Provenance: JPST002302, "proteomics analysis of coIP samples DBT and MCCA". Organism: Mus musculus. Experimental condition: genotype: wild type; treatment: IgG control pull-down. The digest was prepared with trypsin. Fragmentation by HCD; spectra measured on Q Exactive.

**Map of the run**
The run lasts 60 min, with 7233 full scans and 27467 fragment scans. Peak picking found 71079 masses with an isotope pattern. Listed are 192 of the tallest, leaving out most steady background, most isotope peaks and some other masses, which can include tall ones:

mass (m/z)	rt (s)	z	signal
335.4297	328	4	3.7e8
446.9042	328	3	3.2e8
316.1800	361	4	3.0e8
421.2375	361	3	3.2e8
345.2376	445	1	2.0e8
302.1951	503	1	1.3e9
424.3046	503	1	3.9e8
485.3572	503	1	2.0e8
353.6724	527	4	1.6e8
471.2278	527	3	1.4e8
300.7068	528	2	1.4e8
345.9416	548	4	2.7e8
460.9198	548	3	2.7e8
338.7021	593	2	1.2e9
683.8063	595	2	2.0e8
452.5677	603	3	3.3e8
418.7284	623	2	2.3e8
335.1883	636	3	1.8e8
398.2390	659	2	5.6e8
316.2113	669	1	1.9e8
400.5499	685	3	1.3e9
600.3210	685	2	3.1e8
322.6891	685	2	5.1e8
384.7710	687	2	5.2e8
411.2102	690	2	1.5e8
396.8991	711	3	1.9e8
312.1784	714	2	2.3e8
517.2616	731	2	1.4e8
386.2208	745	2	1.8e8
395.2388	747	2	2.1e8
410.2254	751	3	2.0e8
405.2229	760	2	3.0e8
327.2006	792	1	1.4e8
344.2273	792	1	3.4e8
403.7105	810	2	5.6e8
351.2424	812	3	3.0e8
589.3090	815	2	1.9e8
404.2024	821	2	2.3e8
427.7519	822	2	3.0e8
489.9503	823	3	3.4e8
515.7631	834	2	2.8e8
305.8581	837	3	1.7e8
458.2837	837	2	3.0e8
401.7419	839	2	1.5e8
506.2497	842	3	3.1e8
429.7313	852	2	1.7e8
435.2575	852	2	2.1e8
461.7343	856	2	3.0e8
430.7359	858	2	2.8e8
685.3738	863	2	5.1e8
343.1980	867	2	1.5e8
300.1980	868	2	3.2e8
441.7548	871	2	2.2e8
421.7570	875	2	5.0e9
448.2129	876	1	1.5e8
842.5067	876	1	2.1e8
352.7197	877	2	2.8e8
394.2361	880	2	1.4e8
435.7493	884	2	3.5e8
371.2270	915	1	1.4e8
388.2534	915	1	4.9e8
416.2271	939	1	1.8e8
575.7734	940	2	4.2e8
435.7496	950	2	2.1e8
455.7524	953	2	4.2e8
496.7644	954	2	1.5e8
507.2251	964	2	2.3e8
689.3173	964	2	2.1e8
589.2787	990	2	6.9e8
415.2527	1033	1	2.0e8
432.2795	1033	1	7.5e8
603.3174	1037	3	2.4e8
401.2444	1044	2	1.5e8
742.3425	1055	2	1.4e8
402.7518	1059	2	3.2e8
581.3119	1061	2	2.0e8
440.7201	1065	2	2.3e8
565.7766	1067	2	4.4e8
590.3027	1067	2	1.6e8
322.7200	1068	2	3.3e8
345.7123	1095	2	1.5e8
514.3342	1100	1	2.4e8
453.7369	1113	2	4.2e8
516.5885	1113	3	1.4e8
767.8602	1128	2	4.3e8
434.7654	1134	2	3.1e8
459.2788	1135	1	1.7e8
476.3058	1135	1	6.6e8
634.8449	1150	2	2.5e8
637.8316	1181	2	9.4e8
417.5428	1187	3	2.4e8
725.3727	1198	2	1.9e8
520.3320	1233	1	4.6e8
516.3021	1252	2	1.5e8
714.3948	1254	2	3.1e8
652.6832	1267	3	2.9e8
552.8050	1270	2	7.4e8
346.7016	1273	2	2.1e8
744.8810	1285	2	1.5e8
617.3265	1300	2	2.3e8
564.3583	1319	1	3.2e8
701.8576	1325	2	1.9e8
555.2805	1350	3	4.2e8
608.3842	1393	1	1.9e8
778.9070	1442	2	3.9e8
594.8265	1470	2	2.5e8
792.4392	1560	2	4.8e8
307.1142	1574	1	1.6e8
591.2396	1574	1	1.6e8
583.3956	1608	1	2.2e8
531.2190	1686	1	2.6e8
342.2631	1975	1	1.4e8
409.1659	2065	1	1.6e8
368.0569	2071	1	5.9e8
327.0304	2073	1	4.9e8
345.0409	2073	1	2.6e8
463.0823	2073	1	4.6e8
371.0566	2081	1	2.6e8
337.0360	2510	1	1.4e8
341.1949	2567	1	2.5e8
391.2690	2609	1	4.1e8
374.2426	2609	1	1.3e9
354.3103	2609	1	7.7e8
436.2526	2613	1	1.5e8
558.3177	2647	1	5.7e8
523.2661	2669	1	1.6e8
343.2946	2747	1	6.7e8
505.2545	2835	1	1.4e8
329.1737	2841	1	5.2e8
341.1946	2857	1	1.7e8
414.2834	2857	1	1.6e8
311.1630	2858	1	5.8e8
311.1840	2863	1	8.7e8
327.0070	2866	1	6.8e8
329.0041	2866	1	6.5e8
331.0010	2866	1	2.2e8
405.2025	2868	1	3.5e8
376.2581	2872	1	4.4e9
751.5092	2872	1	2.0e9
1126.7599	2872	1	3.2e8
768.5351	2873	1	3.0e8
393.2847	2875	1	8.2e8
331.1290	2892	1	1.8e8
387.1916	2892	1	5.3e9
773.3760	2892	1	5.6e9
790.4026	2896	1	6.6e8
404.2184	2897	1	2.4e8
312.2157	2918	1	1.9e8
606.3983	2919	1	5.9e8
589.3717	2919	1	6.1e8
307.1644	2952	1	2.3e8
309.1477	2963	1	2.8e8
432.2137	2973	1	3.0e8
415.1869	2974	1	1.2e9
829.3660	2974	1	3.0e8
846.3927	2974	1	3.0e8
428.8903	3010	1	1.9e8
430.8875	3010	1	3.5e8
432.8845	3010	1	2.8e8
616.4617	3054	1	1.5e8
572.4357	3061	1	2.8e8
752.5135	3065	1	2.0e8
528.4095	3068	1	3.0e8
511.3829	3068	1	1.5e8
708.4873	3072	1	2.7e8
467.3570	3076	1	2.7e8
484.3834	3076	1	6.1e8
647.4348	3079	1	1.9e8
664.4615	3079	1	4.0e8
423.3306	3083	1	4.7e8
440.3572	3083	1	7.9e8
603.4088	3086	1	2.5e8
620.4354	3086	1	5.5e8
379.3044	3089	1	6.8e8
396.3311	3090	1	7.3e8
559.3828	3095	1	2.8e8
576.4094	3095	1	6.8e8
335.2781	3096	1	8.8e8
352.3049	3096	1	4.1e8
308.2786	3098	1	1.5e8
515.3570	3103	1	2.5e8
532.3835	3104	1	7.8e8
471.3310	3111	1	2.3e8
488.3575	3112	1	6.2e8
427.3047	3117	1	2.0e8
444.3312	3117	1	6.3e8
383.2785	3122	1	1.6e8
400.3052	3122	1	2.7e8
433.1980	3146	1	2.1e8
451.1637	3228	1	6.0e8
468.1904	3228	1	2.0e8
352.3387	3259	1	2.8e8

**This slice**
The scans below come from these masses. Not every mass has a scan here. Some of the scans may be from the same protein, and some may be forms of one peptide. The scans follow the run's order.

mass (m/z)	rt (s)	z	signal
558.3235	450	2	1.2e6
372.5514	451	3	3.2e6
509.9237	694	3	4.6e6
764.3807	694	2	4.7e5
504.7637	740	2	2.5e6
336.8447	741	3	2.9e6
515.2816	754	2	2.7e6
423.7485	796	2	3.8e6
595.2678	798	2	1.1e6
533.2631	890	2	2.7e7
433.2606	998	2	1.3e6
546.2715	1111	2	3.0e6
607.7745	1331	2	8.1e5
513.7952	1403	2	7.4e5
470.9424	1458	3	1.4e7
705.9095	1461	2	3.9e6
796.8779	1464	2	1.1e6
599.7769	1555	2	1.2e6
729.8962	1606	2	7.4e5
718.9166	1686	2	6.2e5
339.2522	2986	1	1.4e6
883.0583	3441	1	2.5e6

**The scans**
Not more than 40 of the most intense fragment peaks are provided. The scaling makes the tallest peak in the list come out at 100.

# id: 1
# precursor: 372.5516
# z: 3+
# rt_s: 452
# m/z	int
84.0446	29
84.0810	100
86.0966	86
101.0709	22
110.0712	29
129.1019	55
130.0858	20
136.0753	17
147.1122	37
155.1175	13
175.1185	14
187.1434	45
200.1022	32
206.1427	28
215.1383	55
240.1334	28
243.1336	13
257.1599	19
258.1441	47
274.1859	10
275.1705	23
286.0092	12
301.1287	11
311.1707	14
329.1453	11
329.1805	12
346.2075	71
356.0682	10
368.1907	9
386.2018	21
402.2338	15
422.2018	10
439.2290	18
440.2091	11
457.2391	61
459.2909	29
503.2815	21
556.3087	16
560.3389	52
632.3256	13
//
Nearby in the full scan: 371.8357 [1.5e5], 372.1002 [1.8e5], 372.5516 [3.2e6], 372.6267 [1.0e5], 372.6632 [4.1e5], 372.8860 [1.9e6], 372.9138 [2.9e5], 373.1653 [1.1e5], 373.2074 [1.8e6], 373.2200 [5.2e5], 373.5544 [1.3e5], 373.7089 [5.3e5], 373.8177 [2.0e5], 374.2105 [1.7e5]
Putative peptide: KEQAVTLAQK
P(correct): 0.99
Protein: Succinate--CoA ligase [ADP-forming] subunit beta, mitochondrial (Sucla2, Q9Z2I9)
Interpreted peaks:
84.0446,imm E-H2O
84.0810,imm K-NH3
86.0966,imm L/I
101.0709,imm Q
129.1019,y1-H2O+
130.0858,y1-NH3+
147.1122,y1+
187.1434,internal-TL-CO
200.1022,internal-QA
215.1383,internal-TL
240.1334,b2-H2O+
257.1599,y2-H2O+
258.1441,b2+
275.1705,y2+
329.1453,internal-EQA
329.1805,b6++
346.2075,y3+
368.1907,b3-H2O+
386.2018,b3+
439.2290,b4-H2O+
440.2091,b4-NH3+
457.2391,b4+
459.2909,y4+
556.3087,b5+
560.3389,y5+

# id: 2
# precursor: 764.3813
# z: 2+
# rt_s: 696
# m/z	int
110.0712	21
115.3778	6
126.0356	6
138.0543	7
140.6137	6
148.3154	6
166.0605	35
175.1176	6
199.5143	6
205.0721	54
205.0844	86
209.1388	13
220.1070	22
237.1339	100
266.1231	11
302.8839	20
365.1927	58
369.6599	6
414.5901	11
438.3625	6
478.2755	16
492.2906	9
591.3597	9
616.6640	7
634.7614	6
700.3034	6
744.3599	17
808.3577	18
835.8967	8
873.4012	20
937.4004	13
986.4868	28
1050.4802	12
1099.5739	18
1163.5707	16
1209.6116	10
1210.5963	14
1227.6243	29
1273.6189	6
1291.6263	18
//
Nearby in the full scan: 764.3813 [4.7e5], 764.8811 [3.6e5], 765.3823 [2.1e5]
Putative peptide: VHQILEGSNEVM[+15.9949]R
P(correct): 0.99
Protein: Isobutyryl-CoA dehydrogenase, mitochondrial (Acad8, Q9D7B6)
Interpreted peaks:
110.0712,imm H
175.1176,y1+
209.1388,a2+
237.1339,b2+
365.1927,b3+
478.2755,b4+
492.2906,internal-HQIL
591.3597,b5+
744.3599,y7-CH4SO+
808.3577,y7+
873.4012,y8-CH4SO+
937.4004,y8+
986.4868,y9-CH4SO+
1050.4802,y9+
1099.5739,y10-CH4SO+
1163.5707,y10+
1227.6243,y11-CH4SO+
1273.6189,y11-H2O+
1291.6263,y11+

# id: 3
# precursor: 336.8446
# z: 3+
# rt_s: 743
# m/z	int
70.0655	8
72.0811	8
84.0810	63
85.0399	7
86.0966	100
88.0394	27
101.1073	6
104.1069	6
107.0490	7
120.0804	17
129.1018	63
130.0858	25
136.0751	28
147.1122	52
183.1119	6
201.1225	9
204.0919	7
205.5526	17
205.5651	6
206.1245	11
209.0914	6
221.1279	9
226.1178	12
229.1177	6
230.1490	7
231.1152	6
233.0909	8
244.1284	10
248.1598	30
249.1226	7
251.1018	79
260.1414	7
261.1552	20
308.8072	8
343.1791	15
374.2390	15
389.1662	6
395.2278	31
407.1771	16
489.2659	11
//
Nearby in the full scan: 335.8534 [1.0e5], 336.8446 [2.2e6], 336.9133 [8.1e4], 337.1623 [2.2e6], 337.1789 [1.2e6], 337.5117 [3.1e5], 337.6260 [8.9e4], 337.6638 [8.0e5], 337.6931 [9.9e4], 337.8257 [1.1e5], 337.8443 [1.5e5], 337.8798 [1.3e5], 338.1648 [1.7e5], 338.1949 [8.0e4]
Putative peptide: KMM[+15.9949]LDLNK
P(correct): 0.95
Protein: Trifunctional enzyme subunit beta, mitochondrial (Hadhb, Q99JY0)
Interpreted peaks:
84.0810,imm K-NH3
86.0966,imm L/I
88.0394,imm D
101.1073,a1+
129.1018,y1-H2O+
130.0858,y1-NH3+
147.1122,y1+
204.0919,b3++
244.1284,y2-NH3+
260.1414,b2+
261.1552,y2+
343.1791,b3-CH4SO+
374.2390,y3+
389.1662,b3-H2O+
407.1771,b3+
489.2659,y4+

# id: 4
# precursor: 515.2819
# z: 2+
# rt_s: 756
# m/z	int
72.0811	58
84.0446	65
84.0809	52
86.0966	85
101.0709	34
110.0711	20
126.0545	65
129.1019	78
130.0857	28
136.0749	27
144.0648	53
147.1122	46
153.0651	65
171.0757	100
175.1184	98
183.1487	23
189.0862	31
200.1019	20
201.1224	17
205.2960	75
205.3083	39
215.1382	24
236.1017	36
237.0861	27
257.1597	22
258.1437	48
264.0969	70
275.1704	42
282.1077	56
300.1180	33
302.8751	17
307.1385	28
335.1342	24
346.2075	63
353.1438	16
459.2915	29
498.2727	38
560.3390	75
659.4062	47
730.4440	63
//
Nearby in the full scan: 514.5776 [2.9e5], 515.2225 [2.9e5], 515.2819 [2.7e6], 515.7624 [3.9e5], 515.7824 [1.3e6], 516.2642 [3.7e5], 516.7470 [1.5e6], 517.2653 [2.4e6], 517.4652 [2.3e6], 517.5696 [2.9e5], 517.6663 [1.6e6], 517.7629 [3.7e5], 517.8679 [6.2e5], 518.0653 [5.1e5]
Compared with scan 1, the neutral mass is about 86.08 Da lighter. Shared peaks include that scan's y1+, y2+, y3+, y4+ and y5+. Moved by the same mass: scan 1's b3+ to 300.1180 (b2+ here).
Putative peptide: [+42.0106]-EQAVTLAQK
P(correct): 0.60
Other candidates: something unlisted - 0.40
Protein: Succinate--CoA ligase [ADP-forming] subunit beta, mitochondrial (Sucla2, Q9Z2I9), if the peptide is right
Interpreted peaks:
72.0811,imm V
84.0446,imm E-H2O
84.0809,imm K-NH3
86.0966,imm L/I
101.0709,imm Q
129.1019,y1-H2O+
130.0857,y1-NH3+
144.0648,a1+
147.1122,y1+
200.1019,internal-QA
201.1224,internal-VT
215.1382,internal-TL
257.1597,y2-H2O+
258.1437,y2-NH3+
275.1704,y2+
282.1077,b2-H2O+
300.1180,b2+
346.2075,y3+
353.1438,b3-H2O+
459.2915,y4+
560.3390,y5+
659.4062,y6+
730.4440,y7+

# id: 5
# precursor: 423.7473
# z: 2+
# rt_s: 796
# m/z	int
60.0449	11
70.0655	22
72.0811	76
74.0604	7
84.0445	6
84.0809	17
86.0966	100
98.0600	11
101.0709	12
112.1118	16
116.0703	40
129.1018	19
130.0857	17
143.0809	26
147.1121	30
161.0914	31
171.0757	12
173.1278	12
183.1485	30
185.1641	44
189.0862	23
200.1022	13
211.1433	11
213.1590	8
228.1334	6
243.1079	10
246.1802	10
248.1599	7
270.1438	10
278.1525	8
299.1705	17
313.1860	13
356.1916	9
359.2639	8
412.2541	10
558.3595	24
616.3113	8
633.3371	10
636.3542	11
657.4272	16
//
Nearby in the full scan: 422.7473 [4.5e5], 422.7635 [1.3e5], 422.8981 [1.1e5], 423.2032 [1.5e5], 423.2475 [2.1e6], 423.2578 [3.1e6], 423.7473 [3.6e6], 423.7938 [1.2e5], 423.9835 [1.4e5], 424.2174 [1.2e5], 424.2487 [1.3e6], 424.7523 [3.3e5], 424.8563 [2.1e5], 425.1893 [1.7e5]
Putative peptide: [+26.0157]-LASSLTTK
P(correct): 0.35
Other candidates: LVQNIMK selected as M+1 - 0.05; something unlisted - 0.60
Protein: Cytochrome b-c1 complex subunit 2, mitochondrial (Uqcrc2, Q9DB77), if the peptide is right
Interpreted peaks (first sequence):
60.0449,imm S
74.0604,imm T
84.0809,imm K-NH3
86.0966,imm L/I
112.1118,a1+
129.1018,y1-H2O+
130.0857,y1-NH3+
147.1121,y1+
183.1485,a2+
211.1433,b2+
248.1599,y2+
636.3542,y6+

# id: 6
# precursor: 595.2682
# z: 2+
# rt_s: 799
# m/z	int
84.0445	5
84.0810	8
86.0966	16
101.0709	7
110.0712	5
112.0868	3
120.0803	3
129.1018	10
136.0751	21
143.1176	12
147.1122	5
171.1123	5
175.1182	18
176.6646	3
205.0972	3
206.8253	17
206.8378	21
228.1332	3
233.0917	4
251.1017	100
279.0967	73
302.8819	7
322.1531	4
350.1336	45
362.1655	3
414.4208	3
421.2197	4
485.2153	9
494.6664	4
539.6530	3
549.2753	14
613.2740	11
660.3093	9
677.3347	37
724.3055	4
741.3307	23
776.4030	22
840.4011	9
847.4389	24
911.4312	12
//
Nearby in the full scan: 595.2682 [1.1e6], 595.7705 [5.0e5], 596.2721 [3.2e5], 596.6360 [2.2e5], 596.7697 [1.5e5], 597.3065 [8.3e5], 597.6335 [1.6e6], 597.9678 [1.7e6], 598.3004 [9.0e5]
Putative peptide: DYAVQQYM[+15.9949]R
P(correct): 0.99
Protein: Isobutyryl-CoA dehydrogenase, mitochondrial (Acad8, Q9D7B6)
Interpreted peaks:
84.0445,imm Q-NH3
101.0709,imm Q
112.0868,imm R-NH3
136.0751,imm Y
143.1176,internal-AV-CO
171.1123,internal-AV
175.1182,y1+
228.1332,internal-VQ
251.1017,a2+
279.0967,b2+
322.1531,y2+
350.1336,b3+
421.2197,y3-CH4SO+
485.2153,y3+
549.2753,y4-CH4SO+
613.2740,y4+
677.3347,y5-CH4SO+
724.3055,y5-NH3+
741.3307,y5+
776.4030,y6-CH4SO+
840.4011,y6+
847.4389,y7-CH4SO+
911.4312,y7+

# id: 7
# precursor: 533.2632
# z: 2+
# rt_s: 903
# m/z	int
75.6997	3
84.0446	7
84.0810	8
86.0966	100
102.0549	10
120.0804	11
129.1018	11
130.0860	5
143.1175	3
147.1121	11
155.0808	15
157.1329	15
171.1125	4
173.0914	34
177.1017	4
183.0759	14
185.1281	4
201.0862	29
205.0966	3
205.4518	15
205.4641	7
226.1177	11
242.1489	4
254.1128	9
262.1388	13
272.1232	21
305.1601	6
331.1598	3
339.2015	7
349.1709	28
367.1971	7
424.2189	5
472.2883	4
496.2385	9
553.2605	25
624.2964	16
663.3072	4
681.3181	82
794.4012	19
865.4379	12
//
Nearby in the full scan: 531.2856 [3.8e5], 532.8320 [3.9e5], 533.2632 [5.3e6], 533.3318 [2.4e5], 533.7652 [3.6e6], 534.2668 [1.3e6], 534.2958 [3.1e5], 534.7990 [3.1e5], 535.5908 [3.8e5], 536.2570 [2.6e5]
Putative peptide: EAALGAGFSDK
P(correct): 0.99
Protein: Trifunctional enzyme subunit beta, mitochondrial (Hadhb, Q99JY0)
Interpreted peaks:
84.0446,imm E-H2O
84.0810,imm K-NH3
86.0966,imm L/I
102.0549,a1+
120.0804,imm F
129.1018,y1-H2O+
130.0860,y1-NH3+
143.1175,internal-LG-CO
147.1121,y1+
157.1329,internal-AL-CO
171.1125,internal-LG
173.0914,a2+
177.1017,internal-GF-CO
183.0759,b2-H2O+
185.1281,internal-AL
201.0862,b2+
205.0966,internal-GF
242.1489,internal-ALG
254.1128,b3-H2O+
262.1388,y2+
272.1232,b3+
331.1598,y3-H2O+
349.1709,y3+
367.1971,b4-H2O+
424.2189,b5-H2O+
496.2385,y4+
553.2605,y5+
624.2964,y6+
663.3072,y7-H2O+
681.3181,y7+
794.4012,y8+
865.4379,y9+

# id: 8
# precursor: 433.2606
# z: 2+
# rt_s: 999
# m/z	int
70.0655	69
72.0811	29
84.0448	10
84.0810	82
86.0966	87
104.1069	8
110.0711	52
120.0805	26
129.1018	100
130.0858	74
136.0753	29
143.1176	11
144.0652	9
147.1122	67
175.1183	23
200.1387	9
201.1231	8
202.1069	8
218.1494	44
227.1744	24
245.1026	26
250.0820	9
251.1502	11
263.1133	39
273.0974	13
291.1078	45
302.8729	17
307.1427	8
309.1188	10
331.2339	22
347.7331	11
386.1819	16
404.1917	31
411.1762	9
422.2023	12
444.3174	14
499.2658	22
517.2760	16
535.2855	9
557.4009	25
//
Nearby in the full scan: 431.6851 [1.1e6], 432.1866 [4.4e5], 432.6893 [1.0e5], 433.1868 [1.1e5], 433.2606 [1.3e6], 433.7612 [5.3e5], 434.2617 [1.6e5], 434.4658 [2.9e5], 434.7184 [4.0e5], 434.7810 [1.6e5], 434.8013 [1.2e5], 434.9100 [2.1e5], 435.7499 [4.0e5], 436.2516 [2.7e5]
Putative peptide: [+42.0106]-EHLLLAK
P(correct): 0.85
Other candidates: something unlisted - 0.15
Protein: Elongation factor Tu, mitochondrial (Tufm, Q8BFR5)
Interpreted peaks:
84.0448,imm E-H2O
84.0810,imm K-NH3
86.0966,imm L/I
110.0711,imm H
129.1018,y1-H2O+
130.0858,y1-NH3+
144.0652,a1+
147.1122,y1+
200.1387,y2-H2O+
201.1231,y2-NH3+
218.1494,y2+
227.1744,internal-LL
251.1502,internal-HL
291.1078,b2-H2O+
309.1188,b2+
331.2339,y3+
347.7331,y6++
404.1917,b3-H2O+
422.2023,b3+
444.3174,y4+
517.2760,b4-H2O+
535.2855,b4+
557.4009,y5+

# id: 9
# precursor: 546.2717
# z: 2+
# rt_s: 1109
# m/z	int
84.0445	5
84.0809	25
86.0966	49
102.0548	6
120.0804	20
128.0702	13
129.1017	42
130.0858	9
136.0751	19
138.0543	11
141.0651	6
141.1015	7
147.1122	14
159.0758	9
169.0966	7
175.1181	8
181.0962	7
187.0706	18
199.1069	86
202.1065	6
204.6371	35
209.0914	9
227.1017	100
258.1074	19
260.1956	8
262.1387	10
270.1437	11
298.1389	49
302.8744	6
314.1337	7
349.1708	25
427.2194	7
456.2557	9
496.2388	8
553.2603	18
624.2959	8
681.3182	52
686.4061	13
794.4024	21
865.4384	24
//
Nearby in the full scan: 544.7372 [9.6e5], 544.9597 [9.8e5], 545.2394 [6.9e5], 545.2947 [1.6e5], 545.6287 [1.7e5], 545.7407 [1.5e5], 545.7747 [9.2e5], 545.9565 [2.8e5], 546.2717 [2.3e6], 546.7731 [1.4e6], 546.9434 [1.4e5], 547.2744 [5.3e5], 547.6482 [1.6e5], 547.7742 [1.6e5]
Relative to scan 7, the neutral mass is about 26.02 Da heavier. Recurring here: scan 7's y2+, y3+, y4+, y5+, y6+, y7+, y8+ and y9+. Shifted by that mass: that scan's b2+ to 227.1017, b3+ to 298.1389.
Putative peptide: [+26.0157]-EAALGAGFSDK
P(correct): 0.90
Protein: Trifunctional enzyme subunit beta, mitochondrial (Hadhb, Q99JY0)
Interpreted peaks:
84.0445,imm E-H2O
84.0809,imm K-NH3
86.0966,imm L/I
102.0548,imm E
120.0804,imm F
128.0702,a1+
129.1017,y1-H2O+
130.0858,y1-NH3+
147.1122,y1+
199.1069,a2+
209.0914,b2-H2O+
227.1017,b2+
262.1387,y2+
270.1437,a3+
298.1389,b3+
349.1708,y3+
496.2388,y4+
553.2603,y5+
624.2959,y6+
681.3182,y7+
794.4024,y8+
865.4384,y9+

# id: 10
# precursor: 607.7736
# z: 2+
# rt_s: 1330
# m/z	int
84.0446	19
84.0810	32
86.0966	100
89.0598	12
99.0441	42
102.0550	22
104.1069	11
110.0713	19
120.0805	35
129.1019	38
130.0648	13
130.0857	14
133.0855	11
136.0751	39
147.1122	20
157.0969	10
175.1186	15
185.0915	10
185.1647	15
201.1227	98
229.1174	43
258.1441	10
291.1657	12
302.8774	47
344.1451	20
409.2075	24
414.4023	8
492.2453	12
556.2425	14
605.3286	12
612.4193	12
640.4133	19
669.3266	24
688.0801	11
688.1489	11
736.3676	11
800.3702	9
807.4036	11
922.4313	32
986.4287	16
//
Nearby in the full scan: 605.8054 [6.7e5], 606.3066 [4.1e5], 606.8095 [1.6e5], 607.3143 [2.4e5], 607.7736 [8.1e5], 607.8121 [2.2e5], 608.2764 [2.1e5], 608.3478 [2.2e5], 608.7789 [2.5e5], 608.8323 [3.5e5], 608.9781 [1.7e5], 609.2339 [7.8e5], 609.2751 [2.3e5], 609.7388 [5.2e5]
Putative peptide: VEDAMLM[+15.9949]FDK
P(correct): 0.99
Protein: RNA-binding protein Musashi homolog 2 (Msi2, Q920Q6)
Interpreted peaks:
84.0446,imm E-H2O
84.0810,imm K-NH3
86.0966,imm L/I
102.0550,imm E
120.0805,imm F
129.1019,y1-H2O+
130.0857,y1-NH3+
147.1122,y1+
201.1227,a2+
229.1174,b2+
344.1451,b3+
409.2075,y3+
492.2453,y4-CH4SO+
556.2425,y4+
605.3286,y5-CH4SO+
669.3266,y5+
736.3676,y6-CH4SO+
800.3702,y6+
807.4036,y7-CH4SO+
922.4313,y8-CH4SO+
986.4287,y8+

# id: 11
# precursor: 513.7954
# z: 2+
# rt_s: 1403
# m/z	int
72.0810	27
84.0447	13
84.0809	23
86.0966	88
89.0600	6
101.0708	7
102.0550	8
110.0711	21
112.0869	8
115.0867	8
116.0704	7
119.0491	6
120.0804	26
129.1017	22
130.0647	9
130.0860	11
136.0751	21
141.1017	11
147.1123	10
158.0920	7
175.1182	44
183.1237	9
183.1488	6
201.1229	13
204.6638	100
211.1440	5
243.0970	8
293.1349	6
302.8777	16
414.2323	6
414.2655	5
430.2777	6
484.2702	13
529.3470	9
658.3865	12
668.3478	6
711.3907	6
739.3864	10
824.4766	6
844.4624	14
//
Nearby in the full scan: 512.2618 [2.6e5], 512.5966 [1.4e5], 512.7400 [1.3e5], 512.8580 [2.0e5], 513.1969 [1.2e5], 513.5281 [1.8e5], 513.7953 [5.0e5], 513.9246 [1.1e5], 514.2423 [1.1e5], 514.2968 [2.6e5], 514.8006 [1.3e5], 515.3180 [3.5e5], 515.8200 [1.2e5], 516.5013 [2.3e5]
Putative peptide: [+26.0157]-RWEVAALR
P(correct): 0.85
Other candidates: something unlisted - 0.15
Protein: Cytochrome b-c1 complex subunit 2, mitochondrial (Uqcrc2, Q9DB77)
Interpreted peaks:
72.0810,imm V
84.0447,imm E-H2O
86.0966,imm L/I
102.0550,imm E
112.0869,imm R-NH3
158.0920,y1-NH3+
175.1182,y1+
183.1237,b1+
430.2777,y4+
529.3470,y5+
658.3865,y6+
668.3478,b5+
711.3907,a6+
739.3864,b6+
844.4624,y7+

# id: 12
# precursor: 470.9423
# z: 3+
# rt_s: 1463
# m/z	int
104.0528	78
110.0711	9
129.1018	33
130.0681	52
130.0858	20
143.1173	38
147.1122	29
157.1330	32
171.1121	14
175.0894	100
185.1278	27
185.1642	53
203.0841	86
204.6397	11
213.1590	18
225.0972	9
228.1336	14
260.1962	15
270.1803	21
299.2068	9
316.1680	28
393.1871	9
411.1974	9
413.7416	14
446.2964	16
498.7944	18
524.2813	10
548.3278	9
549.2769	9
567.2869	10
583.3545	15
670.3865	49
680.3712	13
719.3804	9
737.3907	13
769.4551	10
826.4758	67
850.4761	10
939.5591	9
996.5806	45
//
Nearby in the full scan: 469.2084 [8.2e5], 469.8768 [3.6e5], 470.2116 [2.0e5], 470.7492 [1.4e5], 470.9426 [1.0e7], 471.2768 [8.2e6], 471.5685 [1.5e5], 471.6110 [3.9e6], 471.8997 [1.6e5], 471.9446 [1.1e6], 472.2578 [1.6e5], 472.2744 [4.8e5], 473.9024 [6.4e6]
Putative peptide: MALVGLGVSHSVLK
P(correct): 0.99
Protein: Cytochrome b-c1 complex subunit 2, mitochondrial (Uqcrc2, Q9DB77)
Interpreted peaks:
104.0528,imm M
110.0711,imm H
129.1018,y1-H2O+
130.0858,y1-NH3+
143.1173,internal-GL-CO
147.1122,y1+
157.1330,internal-AL-CO
171.1121,internal-GL
175.0894,a2+
185.1278,internal-AL
185.1642,internal-LV-CO
203.0841,b2+
213.1590,internal-LV
225.0972,internal-SH
228.1336,internal-GLG
260.1962,y2+
270.1803,internal-LVG
316.1680,b3+
411.1974,internal-VSHS
413.7416,y8++
446.2964,y4+
498.7944,y10++
548.3278,y11++
583.3545,y5+
670.3865,y6+
769.4551,y7+
826.4758,y8+
939.5591,y9+
996.5806,y10+

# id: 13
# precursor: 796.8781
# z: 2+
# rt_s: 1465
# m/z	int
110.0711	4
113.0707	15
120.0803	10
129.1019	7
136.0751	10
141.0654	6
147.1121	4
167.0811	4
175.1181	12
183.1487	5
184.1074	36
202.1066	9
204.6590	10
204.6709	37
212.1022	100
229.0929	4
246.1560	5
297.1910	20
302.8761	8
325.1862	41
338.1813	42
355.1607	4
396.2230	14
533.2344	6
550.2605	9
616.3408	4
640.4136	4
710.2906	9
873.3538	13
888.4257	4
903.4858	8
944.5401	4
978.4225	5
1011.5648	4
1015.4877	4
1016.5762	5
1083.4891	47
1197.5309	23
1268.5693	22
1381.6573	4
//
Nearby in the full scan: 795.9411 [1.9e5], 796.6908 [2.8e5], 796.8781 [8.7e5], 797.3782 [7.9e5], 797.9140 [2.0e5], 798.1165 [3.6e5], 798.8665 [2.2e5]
Putative peptide: [+26.0157]-NALANPLYC[+57.0215]PDYR
P(correct): 0.90
Protein: Cytochrome b-c1 complex subunit 2, mitochondrial (Uqcrc2, Q9DB77)
Interpreted peaks:
113.0707,a1+
136.0751,imm Y
141.0654,b1+
175.1181,y1+
184.1074,a2+
212.1022,b2+
297.1910,a3+
325.1862,b3+
338.1813,y2+
396.2230,b4+
533.2344,y4-NH3+
550.2605,y4+
710.2906,y5+
873.3538,y6+
1083.4891,y8+
1197.5309,y9+
1268.5693,y10+
1381.6573,y11+

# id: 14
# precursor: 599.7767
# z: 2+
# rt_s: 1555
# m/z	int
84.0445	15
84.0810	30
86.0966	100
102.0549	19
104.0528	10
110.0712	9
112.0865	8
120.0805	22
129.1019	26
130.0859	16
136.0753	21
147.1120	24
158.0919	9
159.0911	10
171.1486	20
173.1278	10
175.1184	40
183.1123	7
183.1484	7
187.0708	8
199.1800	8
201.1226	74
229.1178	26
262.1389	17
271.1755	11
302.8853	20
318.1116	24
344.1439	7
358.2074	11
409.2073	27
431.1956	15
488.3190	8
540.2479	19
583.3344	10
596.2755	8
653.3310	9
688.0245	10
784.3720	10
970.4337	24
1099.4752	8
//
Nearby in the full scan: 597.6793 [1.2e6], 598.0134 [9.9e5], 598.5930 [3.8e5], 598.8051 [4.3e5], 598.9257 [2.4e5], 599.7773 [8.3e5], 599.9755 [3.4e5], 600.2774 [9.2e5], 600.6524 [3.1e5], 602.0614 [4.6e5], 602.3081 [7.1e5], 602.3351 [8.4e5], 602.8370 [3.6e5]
Against scan 10, the neutral mass is about 15.99 Da lighter. Shared peaks include that scan's b2+, b3+, y1+ and y3+. Moved by the same mass: scan 10's y4+ to 540.2479, y5+ to 653.3310, y6+ to 784.3720, y8+ to 970.4337.
Putative peptide: VEDAMLMFDK
P(correct): 0.99
Protein: RNA-binding protein Musashi homolog 2 (Msi2, Q920Q6)
Interpreted peaks:
84.0445,imm E-H2O
84.0810,imm K-NH3
86.0966,imm L/I
102.0549,imm E
104.0528,imm M
120.0805,imm F
129.1019,y1-H2O+
130.0859,y1-NH3+
147.1120,y1+
187.0708,internal-DA
201.1226,a2+
229.1178,b2+
262.1389,y2+
318.1116,internal-DAM
344.1439,b3+
409.2073,y3+
431.1956,internal-DAML
540.2479,y4+
653.3310,y5+
784.3720,y6+
970.4337,y8+
1099.4752,y9+

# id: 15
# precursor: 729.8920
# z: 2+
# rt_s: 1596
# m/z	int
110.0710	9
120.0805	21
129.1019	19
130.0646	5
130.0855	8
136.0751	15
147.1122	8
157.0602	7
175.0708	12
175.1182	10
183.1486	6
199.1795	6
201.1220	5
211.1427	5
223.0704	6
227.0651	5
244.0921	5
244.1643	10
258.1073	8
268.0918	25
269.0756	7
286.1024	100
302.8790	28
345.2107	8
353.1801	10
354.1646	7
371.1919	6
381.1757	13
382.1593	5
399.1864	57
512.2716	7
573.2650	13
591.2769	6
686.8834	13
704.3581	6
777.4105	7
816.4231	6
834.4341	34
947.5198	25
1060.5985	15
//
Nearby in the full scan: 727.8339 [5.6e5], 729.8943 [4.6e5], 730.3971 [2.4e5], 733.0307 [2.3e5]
Putative peptide: [+42.0106]-DQLLLGPTYATPK
P(correct): 0.65
Other candidates: something unlisted - 0.35
Protein: Trifunctional enzyme subunit beta, mitochondrial (Hadhb, Q99JY0), if the peptide is right
Interpreted peaks:
129.1019,y1-H2O+
130.0855,y1-NH3+
136.0751,imm Y
147.1122,y1+
244.1643,y2+
258.1073,a2+
268.0918,b2-H2O+
269.0756,b2-NH3+
286.1024,b2+
345.2107,y3+
371.1919,a3+
381.1757,b3-H2O+
382.1593,b3-NH3+
399.1864,b3+
512.2716,b4+
777.4105,y7+
816.4231,y8-H2O+
834.4341,y8+
947.5198,y9+
1060.5985,y10+

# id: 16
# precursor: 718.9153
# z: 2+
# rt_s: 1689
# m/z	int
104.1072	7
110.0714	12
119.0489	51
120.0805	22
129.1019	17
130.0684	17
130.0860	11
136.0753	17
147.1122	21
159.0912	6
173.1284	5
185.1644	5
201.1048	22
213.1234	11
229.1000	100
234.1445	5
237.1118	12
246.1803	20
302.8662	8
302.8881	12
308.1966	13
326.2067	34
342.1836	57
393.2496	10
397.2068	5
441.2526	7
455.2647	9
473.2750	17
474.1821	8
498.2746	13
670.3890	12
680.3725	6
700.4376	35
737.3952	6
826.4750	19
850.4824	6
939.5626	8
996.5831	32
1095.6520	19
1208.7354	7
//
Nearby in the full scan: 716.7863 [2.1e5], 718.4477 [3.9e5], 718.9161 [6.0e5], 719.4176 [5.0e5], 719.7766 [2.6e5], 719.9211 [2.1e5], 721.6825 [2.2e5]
Compared with scan 12, this peptide measures about 26.01 Da heavier. Recurring here: scan 12's y1+, y6+, y8+, y9+ and y10+. Moved by the same mass: scan 12's b2+ to 229.1000, b3+ to 342.1836.
Putative peptide: [+26.0157]-MALVGLGVSHSVLK
P(correct): 0.85
Other candidates: something unlisted - 0.15
Protein: Cytochrome b-c1 complex subunit 2, mitochondrial (Uqcrc2, Q9DB77)
Interpreted peaks:
110.0714,imm H
129.1019,y1-H2O+
130.0684,a1+
130.0860,y1-NH3+
147.1122,y1+
201.1048,a2+
229.1000,b2+
342.1836,b3+
441.2526,b4+
498.2746,b5+
670.3890,y6+
826.4750,y8+
939.5626,y9+
996.5831,y10+
1095.6520,y11+
1208.7354,y12+

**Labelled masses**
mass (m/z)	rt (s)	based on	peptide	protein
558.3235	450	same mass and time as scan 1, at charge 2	KEQAVTLAQK	Sucla2
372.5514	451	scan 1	KEQAVTLAQK	Sucla2
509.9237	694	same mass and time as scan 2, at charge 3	VHQILEGSNEVM[+15.9949]R	Acad8
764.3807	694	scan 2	VHQILEGSNEVM[+15.9949]R	Acad8
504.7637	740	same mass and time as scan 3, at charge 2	KMM[+15.9949]LDLNK	Hadhb
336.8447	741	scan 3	KMM[+15.9949]LDLNK	Hadhb
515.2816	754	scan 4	[+42.0106]-EQAVTLAQK (uncertain)	Sucla2, if the peptide is right
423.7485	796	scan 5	[+26.0157]-LASSLTTK (only a guess)	Uqcrc2, if the peptide is right
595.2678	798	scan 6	DYAVQQYM[+15.9949]R	Acad8
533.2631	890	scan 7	EAALGAGFSDK	Hadhb
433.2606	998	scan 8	[+42.0106]-EHLLLAK	Tufm
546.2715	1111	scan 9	[+26.0157]-EAALGAGFSDK	Hadhb
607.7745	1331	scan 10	VEDAMLM[+15.9949]FDK	Msi2
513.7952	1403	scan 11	[+26.0157]-RWEVAALR	Uqcrc2
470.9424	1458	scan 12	MALVGLGVSHSVLK	Uqcrc2
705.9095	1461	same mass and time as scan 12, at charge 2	MALVGLGVSHSVLK	Uqcrc2
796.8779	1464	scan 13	[+26.0157]-NALANPLYC[+57.0215]PDYR	Uqcrc2
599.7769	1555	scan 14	VEDAMLMFDK	Msi2
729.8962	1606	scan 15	[+42.0106]-DQLLLGPTYATPK (uncertain)	Hadhb, if the peptide is right
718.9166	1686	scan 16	[+26.0157]-MALVGLGVSHSVLK	Uqcrc2
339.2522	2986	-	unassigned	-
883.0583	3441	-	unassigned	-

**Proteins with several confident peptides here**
- Scans 2 and 6: 2 peptides of Isobutyryl-CoA dehydrogenase, mitochondrial (Acad8, Q9D7B6). These scans cover residues 379-387 and 391-403 of its 413 residues.
- Scans 3, 7 and 9: 2 peptides of Trifunctional enzyme subunit beta, mitochondrial (Hadhb, Q99JY0). These scans cover residues 119-129 and 182-189 of its 475 residues. Scan 15 may belong here too.
- Scans 11, 12, 13 and 16: 3 peptides of Cytochrome b-c1 complex subunit 2, mitochondrial (Uqcrc2, Q9DB77). These scans cover residues 148-155, 184-196 and 218-231 of its 453 residues. Scan 5 may belong here too.